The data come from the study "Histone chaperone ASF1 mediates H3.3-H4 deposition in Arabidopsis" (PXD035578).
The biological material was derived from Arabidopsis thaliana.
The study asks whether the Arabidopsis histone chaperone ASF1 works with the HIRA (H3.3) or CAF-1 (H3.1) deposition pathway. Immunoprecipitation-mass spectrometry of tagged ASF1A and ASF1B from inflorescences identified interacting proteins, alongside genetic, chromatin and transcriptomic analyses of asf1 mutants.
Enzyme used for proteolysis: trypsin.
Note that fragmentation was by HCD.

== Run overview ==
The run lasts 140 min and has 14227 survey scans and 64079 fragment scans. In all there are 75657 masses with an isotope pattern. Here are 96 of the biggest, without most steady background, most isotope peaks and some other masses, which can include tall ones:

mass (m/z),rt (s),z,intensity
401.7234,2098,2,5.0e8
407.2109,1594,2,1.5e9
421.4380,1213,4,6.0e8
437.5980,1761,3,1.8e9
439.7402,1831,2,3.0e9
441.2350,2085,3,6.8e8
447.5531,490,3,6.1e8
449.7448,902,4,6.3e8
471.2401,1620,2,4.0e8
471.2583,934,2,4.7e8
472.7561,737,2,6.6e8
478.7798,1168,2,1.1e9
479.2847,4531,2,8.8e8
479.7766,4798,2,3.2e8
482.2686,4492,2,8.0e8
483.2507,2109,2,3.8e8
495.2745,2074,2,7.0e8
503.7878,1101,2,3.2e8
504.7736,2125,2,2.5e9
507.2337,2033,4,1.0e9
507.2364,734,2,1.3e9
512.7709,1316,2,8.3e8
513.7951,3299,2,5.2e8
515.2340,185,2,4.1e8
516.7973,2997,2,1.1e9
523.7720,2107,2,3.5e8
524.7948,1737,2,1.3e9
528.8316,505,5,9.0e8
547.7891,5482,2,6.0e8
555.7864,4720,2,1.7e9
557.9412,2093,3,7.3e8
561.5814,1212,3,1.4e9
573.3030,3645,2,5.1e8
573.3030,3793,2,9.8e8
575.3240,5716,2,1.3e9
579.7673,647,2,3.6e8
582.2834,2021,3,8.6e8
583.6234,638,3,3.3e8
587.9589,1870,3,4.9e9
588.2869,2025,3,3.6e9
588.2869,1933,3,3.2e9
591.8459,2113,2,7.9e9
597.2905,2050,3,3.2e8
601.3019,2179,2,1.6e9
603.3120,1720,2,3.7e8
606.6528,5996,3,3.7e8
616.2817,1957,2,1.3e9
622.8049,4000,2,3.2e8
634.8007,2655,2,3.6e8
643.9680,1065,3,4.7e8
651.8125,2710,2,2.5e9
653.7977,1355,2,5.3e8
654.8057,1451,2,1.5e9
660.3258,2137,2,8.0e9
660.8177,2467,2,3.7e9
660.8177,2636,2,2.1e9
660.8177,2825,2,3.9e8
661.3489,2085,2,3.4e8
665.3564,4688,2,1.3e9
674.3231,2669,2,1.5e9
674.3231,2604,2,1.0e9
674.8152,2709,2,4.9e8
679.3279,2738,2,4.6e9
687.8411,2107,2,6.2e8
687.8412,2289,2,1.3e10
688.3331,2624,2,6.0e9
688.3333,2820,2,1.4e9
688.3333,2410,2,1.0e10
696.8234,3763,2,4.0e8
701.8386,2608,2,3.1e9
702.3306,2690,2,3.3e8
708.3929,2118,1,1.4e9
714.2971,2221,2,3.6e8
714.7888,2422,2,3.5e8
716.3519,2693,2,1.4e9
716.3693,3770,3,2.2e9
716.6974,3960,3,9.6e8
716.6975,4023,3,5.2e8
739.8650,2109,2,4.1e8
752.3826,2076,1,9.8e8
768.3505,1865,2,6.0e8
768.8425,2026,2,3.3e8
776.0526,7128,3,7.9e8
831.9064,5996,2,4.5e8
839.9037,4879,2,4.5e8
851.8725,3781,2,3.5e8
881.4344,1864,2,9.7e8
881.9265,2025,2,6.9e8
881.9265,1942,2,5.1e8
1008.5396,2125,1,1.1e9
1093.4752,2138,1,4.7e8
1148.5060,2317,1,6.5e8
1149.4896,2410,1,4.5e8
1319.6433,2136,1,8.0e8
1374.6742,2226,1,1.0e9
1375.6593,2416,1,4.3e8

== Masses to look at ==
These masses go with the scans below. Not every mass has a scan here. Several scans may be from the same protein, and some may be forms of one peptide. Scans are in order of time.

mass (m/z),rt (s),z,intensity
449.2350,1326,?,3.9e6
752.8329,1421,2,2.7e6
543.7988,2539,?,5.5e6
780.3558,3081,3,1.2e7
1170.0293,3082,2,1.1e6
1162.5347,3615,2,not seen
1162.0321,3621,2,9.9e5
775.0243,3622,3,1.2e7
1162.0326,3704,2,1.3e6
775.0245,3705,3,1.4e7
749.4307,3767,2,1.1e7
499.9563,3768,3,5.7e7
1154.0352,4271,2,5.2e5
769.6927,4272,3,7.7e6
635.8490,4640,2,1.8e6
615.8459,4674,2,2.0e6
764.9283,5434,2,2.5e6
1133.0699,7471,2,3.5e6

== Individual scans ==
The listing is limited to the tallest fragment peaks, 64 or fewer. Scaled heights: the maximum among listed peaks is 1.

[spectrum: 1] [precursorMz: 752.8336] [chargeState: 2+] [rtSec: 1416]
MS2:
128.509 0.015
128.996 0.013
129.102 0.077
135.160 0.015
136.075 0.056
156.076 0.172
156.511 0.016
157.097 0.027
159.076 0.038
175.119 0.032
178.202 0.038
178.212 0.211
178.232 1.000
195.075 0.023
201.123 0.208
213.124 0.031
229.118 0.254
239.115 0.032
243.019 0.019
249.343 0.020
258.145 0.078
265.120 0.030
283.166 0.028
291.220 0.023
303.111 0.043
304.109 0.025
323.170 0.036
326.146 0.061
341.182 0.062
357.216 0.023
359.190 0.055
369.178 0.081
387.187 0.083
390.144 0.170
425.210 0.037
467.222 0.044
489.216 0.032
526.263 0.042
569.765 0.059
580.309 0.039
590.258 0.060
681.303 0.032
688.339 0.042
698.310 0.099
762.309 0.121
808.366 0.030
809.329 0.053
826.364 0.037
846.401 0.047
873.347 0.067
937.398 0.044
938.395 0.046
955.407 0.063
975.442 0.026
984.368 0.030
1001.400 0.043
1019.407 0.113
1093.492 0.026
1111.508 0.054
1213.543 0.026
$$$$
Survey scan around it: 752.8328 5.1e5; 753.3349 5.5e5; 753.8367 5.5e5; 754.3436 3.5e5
Candidate peptides:
#1 VETGVEQGDTVSM(ox)H (0.99)
Protein: Methylcrotonoyl-CoA carboxylase subunit alpha, mitochondrial (MCCA, Q42523)
Ion assignments:
156.076 → y1
303.111 → y2
390.144 → y3
489.216 → y4
590.258 → y5
762.309 → y7
1019.407 → y9
229.118 → b2
387.187 → b4
239.115 → y2-CH4SO
326.146 → y3-CH4SO
526.263 → y5-CH4SO
698.310 → y7-CH4SO
826.364 → y8-CH4SO
873.347 → y8-NH3
955.407 → y9-CH4SO
1001.400 → y9-H2O
1111.508 → y11-CH4SO
369.178 → b4-H2O
201.123 → a2
359.190 → a4
258.145 → internal TGV

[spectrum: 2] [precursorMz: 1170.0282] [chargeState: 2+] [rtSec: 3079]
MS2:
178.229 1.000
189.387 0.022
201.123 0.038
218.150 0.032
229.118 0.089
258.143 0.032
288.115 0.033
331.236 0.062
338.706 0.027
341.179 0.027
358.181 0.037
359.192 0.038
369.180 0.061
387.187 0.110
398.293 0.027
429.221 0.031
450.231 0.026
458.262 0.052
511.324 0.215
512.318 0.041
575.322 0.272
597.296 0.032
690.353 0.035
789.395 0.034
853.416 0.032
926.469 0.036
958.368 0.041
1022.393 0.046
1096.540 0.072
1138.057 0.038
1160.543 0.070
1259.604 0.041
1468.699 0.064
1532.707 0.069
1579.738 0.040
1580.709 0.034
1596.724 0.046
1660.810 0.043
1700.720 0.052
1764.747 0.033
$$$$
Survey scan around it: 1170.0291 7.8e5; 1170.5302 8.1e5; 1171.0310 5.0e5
Against scan 1, the neutral mass is about 834.39 Da heavier. Shared peaks include scan 1's b2 and b4. Moved by the same mass: scan 1's y7 to 1596.724 (y14 here).
Candidate peptides:
#1 VETGVEQGDTVSM(ox)HYDPM(ox)IAK (0.90)
Protein: Methylcrotonoyl-CoA carboxylase subunit alpha, mitochondrial (MCCA, Q42523)
Ion assignments:
218.150 → y2
331.236 → y3
575.322 → y5
690.353 → y6
853.416 → y7
1596.724 → y14
229.118 → b2
387.187 → b4
1764.747 → b16
511.324 → y5-CH4SO
1160.543 → y10-CH4SO
1532.707 → y14-CH4SO
369.180 → b4-H2O
597.296 → b6-H2O
201.123 → a2
359.192 → a4
358.181 → internal PM(ox)I
429.221 → internal PM(ox)IA

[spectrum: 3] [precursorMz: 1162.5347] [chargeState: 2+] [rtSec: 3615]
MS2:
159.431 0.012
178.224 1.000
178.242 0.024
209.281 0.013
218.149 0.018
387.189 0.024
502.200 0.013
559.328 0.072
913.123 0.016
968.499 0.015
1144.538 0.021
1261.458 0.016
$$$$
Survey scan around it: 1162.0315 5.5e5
Candidate peptides:
#1 VETGVEQGDTVSM(ox)HYDPMIAK selected as M+1 (0.60)
Protein: Methylcrotonoyl-CoA carboxylase subunit alpha, mitochondrial (MCCA, Q42523), if the peptide is right
Ion assignments:
218.149 → y2
559.328 → y5
387.189 → b4
1144.538 → y10-CH4SO

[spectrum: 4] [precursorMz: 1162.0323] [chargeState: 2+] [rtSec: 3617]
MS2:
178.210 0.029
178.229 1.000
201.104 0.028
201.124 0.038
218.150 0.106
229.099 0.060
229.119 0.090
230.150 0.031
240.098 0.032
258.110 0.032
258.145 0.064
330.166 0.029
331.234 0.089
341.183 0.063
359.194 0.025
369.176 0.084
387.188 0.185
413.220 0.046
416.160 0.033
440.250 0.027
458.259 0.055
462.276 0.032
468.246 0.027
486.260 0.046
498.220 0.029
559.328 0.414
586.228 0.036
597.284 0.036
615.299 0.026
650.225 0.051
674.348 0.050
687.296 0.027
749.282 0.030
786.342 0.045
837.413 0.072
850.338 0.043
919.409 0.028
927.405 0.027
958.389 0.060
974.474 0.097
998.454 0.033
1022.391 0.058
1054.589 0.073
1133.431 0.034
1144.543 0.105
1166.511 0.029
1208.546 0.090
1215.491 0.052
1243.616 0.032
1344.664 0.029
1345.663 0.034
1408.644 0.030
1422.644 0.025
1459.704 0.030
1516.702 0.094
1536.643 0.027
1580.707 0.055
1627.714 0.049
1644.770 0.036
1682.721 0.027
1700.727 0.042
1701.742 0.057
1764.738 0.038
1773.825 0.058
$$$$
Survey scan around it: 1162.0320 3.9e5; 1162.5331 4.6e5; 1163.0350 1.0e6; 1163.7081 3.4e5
Compared with scan 2, this peptide measures about 15.99 Da lighter. Recurring here: scan 2's b2, b4, b16, y2 and y3. Shifted by that mass: scan 2's y5 to 559.328, y6 to 674.348, y7 to 837.413, y14 to 1580.707.
Candidate peptides:
#1 VETGVEQGDTVSM(ox)HYDPMIAK (0.99)
Protein: Methylcrotonoyl-CoA carboxylase subunit alpha, mitochondrial (MCCA, Q42523)
Ion assignments:
218.150 → y2
331.234 → y3
462.276 → y4
559.328 → y5
674.348 → y6
837.413 → y7
974.474 → y8
1208.546 → y10
1580.707 → y14
919.409 → y16^2+
229.119 → b2
330.166 → b3
387.188 → b4
486.260 → b5
615.299 → b6
1764.738 → b16
1144.543 → y10-CH4SO
1243.616 → y11-CH4SO
1344.664 → y12-CH4SO
1516.702 → y14-CH4SO
1644.770 → y15-CH4SO
369.176 → b4-H2O
468.246 → b5-H2O
597.284 → b6-H2O
998.454 → b10-H2O
1422.644 → b14-CH4SO
201.124 → a2
359.194 → a4
458.259 → a5
258.145 → internal TGV
413.220 → internal PMIA
416.160 → internal HYD
1345.663 → y12-CH4SO isotope

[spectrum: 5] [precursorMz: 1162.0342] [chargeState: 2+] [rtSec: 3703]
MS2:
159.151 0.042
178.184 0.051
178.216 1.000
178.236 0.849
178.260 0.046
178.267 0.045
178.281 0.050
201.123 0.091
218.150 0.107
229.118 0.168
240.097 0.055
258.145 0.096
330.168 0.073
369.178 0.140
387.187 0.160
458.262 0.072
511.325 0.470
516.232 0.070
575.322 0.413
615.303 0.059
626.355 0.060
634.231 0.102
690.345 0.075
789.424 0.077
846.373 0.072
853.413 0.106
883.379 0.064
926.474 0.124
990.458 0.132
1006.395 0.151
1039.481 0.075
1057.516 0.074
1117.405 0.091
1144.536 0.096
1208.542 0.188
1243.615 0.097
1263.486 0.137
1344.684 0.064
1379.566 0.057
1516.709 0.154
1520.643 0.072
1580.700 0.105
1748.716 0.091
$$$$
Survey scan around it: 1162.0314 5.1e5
The same precursor as scan 4. A modification may sit on another residue here, which would move the fragments between the two sites. Recurring here: scan 4's b2, b3, b4, b6, y2, y10 and y14.
Candidate peptides:
#1 VETGVEQGDTVSMHYDPM(ox)IAK (0.99)
Protein: Methylcrotonoyl-CoA carboxylase subunit alpha, mitochondrial (MCCA, Q42523)
Ion assignments:
218.150 → y2
575.322 → y5
690.345 → y6
853.413 → y7
990.458 → y8
1208.542 → y10
1580.700 → y14
229.118 → b2
330.168 → b3
387.187 → b4
615.303 → b6
1748.716 → b16
511.325 → y5-CH4SO
926.474 → y8-CH4SO
1057.516 → y9-CH4SO
1243.615 → y11-CH4SO
1516.709 → y14-CH4SO
846.373 → y15-NH3^2+
1039.481 → y19-NH3^2+
369.178 → b4-H2O
201.123 → a2
258.145 → internal TGV

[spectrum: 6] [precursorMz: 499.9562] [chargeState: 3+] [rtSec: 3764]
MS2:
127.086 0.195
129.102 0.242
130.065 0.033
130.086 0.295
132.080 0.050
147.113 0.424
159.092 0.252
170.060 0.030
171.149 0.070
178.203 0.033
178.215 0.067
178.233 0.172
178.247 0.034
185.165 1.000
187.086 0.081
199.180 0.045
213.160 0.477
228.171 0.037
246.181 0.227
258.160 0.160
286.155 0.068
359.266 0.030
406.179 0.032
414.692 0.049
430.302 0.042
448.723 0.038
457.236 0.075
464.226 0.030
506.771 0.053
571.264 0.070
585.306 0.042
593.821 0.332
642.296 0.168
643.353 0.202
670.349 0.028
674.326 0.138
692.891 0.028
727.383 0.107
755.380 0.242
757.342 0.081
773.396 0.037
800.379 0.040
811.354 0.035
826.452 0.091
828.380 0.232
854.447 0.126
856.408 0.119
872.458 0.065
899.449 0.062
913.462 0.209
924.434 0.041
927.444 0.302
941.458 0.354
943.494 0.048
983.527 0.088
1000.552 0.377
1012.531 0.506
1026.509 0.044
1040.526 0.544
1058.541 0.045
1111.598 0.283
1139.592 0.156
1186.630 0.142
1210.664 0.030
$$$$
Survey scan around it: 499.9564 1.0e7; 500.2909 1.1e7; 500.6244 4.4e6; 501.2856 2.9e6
Candidate peptides:
#1 LVVWGGNRGEALVK (0.99)
Protein: Methylcrotonoyl-CoA carboxylase subunit alpha, mitochondrial (MCCA, Q42523)
Ion assignments:
147.113 → y1
246.181 → y2
359.266 → y3
430.302 → y4
1000.552 → y10
1186.630 → y11
593.821 → y11^2+
643.353 → y12^2+
692.891 → y13^2+
213.160 → b2
1139.592 → b11
129.102 → y1-H2O
130.086 → y1-NH3
228.171 → y2-H2O
983.527 → y10-NH3
585.306 → y11-NH3^2+
185.165 → a2
1111.598 → a11
258.160 → internal VW-CO
286.155 → internal VW
159.092 → immonium W

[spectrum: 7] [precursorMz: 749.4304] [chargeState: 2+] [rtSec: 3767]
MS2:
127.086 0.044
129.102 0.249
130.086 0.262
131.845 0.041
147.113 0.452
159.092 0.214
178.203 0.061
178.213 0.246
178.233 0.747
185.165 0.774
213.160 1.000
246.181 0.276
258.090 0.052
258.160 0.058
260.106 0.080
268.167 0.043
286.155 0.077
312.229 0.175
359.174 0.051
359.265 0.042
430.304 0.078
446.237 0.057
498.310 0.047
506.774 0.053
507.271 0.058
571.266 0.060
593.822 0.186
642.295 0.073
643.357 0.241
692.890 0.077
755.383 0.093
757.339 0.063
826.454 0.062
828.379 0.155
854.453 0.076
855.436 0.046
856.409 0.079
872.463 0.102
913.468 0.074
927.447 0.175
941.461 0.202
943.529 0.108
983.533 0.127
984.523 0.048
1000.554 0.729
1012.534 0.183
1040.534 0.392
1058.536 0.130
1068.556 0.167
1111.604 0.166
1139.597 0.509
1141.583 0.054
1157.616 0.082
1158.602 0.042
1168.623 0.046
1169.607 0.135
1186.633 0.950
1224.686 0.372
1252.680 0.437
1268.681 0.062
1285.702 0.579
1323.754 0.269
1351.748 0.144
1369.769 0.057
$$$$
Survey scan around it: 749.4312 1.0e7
Same neutral mass as scan 6, at another charge and at about the same time. The peaks in common include scan 6's y2, y3, y4, y10, y11, y11^2+, y12^2+ and y13^2+.
Candidate peptides:
#1 LVVWGGNRGEALVK (0.99)
Protein: Methylcrotonoyl-CoA carboxylase subunit alpha, mitochondrial (MCCA, Q42523)
Ion assignments:
147.113 → y1
246.181 → y2
359.265 → y3
430.304 → y4
943.529 → y9
1000.554 → y10
1186.633 → y11
593.822 → y11^2+
1285.702 → y12
643.357 → y12^2+
692.890 → y13^2+
213.160 → b2
312.229 → b3
498.310 → b4
1068.556 → b10
1139.597 → b11
1252.680 → b12
1351.748 → b13
129.102 → y1-H2O
130.086 → y1-NH3
983.533 → y10-NH3
1168.623 → y11-H2O
1169.607 → y11-NH3
1268.681 → y12-NH3
185.165 → a2
1111.604 → a11
1224.686 → a12
1323.754 → a13
258.160 → internal VW-CO
286.155 → internal VW
159.092 → immonium W

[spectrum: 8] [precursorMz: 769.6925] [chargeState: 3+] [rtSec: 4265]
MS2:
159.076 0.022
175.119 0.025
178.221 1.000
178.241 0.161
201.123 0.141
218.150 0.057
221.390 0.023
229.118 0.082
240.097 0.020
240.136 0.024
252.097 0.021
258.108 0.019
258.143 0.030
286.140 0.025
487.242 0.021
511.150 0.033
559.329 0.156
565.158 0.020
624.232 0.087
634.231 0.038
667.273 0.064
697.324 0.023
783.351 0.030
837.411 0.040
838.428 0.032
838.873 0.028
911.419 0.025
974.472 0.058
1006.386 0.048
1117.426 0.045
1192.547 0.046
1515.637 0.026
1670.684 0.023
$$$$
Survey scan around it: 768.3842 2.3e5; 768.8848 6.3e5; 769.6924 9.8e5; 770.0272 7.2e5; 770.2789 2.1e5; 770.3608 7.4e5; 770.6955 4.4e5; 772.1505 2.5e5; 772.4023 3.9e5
Relative to scan 4, this peptide measures about 15.99 Da lighter. Recurring here: scan 4's b2, y2, y5, y7 and y8. Moved by the same mass, divided by the ion's charge: that scan's y10 to 1192.547, y16^2+ to 911.419.
Candidate peptides:
#1 VETGVEQGDTVSMHYDPMIAK (0.90)
Protein: Methylcrotonoyl-CoA carboxylase subunit alpha, mitochondrial (MCCA, Q42523)
Ion assignments:
218.150 → y2
559.329 → y5
837.411 → y7
974.472 → y8
1192.547 → y10
911.419 → y16^2+
229.118 → b2
783.351 → b8-NH3
201.123 → a2
240.136 → internal TGV-H2O
258.143 → internal TGV
286.140 → internal GVE

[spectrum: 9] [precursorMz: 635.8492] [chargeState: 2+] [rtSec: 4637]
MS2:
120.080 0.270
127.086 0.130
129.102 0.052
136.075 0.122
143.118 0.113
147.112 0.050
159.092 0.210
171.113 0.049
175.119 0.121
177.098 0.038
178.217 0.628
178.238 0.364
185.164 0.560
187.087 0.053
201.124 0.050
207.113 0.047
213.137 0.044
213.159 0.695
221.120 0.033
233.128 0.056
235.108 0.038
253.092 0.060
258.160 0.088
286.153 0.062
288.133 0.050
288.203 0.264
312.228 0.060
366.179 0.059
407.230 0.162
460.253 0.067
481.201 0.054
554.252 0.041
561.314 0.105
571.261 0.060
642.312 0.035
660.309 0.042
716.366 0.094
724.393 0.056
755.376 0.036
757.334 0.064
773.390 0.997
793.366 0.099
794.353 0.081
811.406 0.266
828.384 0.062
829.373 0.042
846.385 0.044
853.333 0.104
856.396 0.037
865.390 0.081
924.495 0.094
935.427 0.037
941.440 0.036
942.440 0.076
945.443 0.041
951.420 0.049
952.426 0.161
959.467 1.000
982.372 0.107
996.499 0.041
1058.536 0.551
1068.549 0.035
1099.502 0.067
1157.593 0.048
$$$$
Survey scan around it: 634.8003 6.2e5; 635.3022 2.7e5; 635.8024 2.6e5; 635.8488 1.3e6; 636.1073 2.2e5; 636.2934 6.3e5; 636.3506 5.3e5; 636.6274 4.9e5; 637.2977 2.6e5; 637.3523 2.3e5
Compared with scan 7, this peptide measures about 227.16 Da lighter. The peaks in common include that scan's b2, b3 and b10. Shifted by that mass: that scan's y9 to 716.366 (y7 here), y10 to 773.390 (y8 here), y11 to 959.467 (y9 here), y12 to 1058.536 (y10 here).
Candidate peptides:
#1 LVVWGGNRGEAL (0.99)
Protein: Methylcrotonoyl-CoA carboxylase subunit alpha, mitochondrial (MCCA, Q42523)
Ion assignments:
716.366 → y7
773.390 → y8
959.467 → y9
1058.536 → y10
1157.593 → y11
213.159 → b2
312.228 → b3
1068.549 → b10
755.376 → y8-H2O
942.440 → y9-NH3
185.164 → a2
258.160 → internal VW-CO
286.153 → internal VW
159.092 → immonium W

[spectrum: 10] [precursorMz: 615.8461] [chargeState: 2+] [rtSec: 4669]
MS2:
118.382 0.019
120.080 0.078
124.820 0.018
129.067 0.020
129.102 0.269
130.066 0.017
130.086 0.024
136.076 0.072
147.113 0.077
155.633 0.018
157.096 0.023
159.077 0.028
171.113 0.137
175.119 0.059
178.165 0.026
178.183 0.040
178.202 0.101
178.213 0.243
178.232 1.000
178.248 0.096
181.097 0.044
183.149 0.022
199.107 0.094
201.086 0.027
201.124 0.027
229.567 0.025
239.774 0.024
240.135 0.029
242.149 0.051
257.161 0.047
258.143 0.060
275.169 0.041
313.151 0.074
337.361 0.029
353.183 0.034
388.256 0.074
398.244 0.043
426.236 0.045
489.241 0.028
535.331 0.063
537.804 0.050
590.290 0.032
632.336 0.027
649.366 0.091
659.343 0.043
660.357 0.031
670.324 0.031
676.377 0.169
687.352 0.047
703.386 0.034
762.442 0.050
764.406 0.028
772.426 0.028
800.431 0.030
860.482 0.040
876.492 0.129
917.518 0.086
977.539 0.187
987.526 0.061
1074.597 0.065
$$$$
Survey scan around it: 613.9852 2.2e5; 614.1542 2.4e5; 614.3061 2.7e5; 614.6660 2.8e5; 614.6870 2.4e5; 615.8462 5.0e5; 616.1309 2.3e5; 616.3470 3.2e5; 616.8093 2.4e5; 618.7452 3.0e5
Candidate peptides:
#1 GVPTNINFLQK (0.99)
Protein: Methylcrotonoyl-CoA carboxylase subunit alpha, mitochondrial (MCCA, Q42523)
Ion assignments:
147.113 → y1
275.169 → y2
388.256 → y3
535.331 → y4
649.366 → y5
762.442 → y6
876.492 → y7
977.539 → y8
1074.597 → y9
537.804 → y9^2+
157.096 → b2
130.086 → y1-NH3
257.161 → y2-H2O
258.143 → y2-NH3
632.336 → y5-NH3
129.102 → a2
313.151 → internal PTN
426.236 → internal PTNI
120.080 → immonium F

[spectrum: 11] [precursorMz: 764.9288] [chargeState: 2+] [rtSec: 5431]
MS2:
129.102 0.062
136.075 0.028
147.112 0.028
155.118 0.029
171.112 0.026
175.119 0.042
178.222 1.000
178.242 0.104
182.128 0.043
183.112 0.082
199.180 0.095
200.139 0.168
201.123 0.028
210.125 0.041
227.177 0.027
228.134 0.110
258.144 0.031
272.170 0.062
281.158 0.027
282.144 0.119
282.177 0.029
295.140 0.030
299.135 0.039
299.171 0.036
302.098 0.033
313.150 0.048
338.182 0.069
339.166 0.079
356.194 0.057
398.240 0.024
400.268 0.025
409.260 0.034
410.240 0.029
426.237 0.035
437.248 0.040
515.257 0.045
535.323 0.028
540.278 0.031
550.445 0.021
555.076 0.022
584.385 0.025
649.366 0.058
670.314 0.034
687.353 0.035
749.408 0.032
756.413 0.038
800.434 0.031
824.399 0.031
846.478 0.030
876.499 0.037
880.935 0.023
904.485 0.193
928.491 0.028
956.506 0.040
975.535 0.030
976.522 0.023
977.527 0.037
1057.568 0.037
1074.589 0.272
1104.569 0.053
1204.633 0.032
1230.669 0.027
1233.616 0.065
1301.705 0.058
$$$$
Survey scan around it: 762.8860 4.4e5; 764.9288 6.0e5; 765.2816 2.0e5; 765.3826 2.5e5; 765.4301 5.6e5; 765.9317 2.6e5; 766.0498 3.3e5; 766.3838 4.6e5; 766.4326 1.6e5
Relative to scan 10, the neutral mass is about 298.17 Da heavier. The peaks in common include that scan's y1, y4, y5, y7, y8 and y9.
Candidate peptides:
#1 QVAGVPTNINFLQK (0.99)
Protein: Methylcrotonoyl-CoA carboxylase subunit alpha, mitochondrial (MCCA, Q42523)
Ion assignments:
147.112 → y1
535.323 → y4
649.366 → y5
876.499 → y7
977.527 → y8
1074.589 → y9
1230.669 → y11
1301.705 → y12
228.134 → b2
299.171 → b3
356.194 → b4
129.102 → y1-H2O
258.144 → y2-NH3
1057.568 → y9-NH3
210.125 → b2-H2O
281.158 → b3-H2O
282.144 → b3-NH3
338.182 → b4-H2O
339.166 → b4-NH3
437.248 → b5-H2O
976.522 → b10-H2O
200.139 → a2
756.413 → prec-NH3^2+
295.140 → internal PTN-H2O
313.150 → internal PTN
426.237 → internal PTNI
540.278 → internal PTNIN

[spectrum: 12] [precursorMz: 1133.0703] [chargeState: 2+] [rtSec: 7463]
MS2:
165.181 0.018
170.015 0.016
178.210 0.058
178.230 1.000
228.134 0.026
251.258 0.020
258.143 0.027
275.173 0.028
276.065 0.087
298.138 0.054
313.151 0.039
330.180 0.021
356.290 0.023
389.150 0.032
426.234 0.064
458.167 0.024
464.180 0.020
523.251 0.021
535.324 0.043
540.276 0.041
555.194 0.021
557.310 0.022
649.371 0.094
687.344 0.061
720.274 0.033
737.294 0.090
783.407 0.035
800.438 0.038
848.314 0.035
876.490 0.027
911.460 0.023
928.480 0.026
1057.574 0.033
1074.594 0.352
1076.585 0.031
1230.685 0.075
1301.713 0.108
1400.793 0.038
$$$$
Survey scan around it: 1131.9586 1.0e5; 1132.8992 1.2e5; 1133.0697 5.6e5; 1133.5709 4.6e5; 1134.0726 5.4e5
Against scan 11, this peptide measures about 736.28 Da heavier. Recurring here: scan 11's y4, y5, y7, y9, y11 and y12.
Candidate peptides:
#1 DC(cam)LSNFQVAGVPTNINFLQK (0.99)
Protein: Methylcrotonoyl-CoA carboxylase subunit alpha, mitochondrial (MCCA, Q42523)
Ion assignments:
275.173 → y2
535.324 → y4
649.371 → y5
876.490 → y7
1074.594 → y9
1230.685 → y11
1301.713 → y12
1400.793 → y13
276.065 → b2
389.150 → b3
737.294 → b6
258.143 → y2-NH3
1057.574 → y9-NH3
458.167 → b4-H2O
720.274 → b6-NH3
228.134 → internal QV
313.151 → internal PTN
426.234 → internal PTNI
540.276 → internal PTNIN
687.344 → internal PTNINF

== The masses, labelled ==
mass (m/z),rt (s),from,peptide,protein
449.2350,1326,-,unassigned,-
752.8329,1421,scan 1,VETGVEQGDTVSM(ox)H,MCCA
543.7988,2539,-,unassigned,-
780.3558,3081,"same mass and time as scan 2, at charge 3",VETGVEQGDTVSM(ox)HYDPM(ox)IAK,MCCA
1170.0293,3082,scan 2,VETGVEQGDTVSM(ox)HYDPM(ox)IAK,MCCA
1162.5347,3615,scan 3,VETGVEQGDTVSM(ox)HYDPMIAK selected as M+1 (uncertain),"MCCA, if the peptide is right"
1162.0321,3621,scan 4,VETGVEQGDTVSM(ox)HYDPMIAK,MCCA
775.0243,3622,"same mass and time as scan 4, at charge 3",VETGVEQGDTVSM(ox)HYDPMIAK,MCCA
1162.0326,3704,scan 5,VETGVEQGDTVSMHYDPM(ox)IAK,MCCA
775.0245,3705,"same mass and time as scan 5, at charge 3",VETGVEQGDTVSMHYDPM(ox)IAK,MCCA
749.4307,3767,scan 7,LVVWGGNRGEALVK,MCCA
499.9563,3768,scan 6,LVVWGGNRGEALVK,MCCA
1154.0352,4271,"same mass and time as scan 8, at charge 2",VETGVEQGDTVSMHYDPMIAK,MCCA
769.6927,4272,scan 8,VETGVEQGDTVSMHYDPMIAK,MCCA
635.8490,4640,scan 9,LVVWGGNRGEAL,MCCA
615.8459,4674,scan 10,GVPTNINFLQK,MCCA
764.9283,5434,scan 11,QVAGVPTNINFLQK,MCCA
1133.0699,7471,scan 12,DC(cam)LSNFQVAGVPTNINFLQK,MCCA

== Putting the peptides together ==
- Scans 1, 2, 4, 5, 6, 7, 8, 9, 10, 11 and 12: 7 peptides of Methylcrotonoyl-CoA carboxylase subunit alpha, mitochondrial (MCCA, Q42523). These scans cover residues 406-440 and 443-462 of its 734 residues. Scan 3 may belong here too.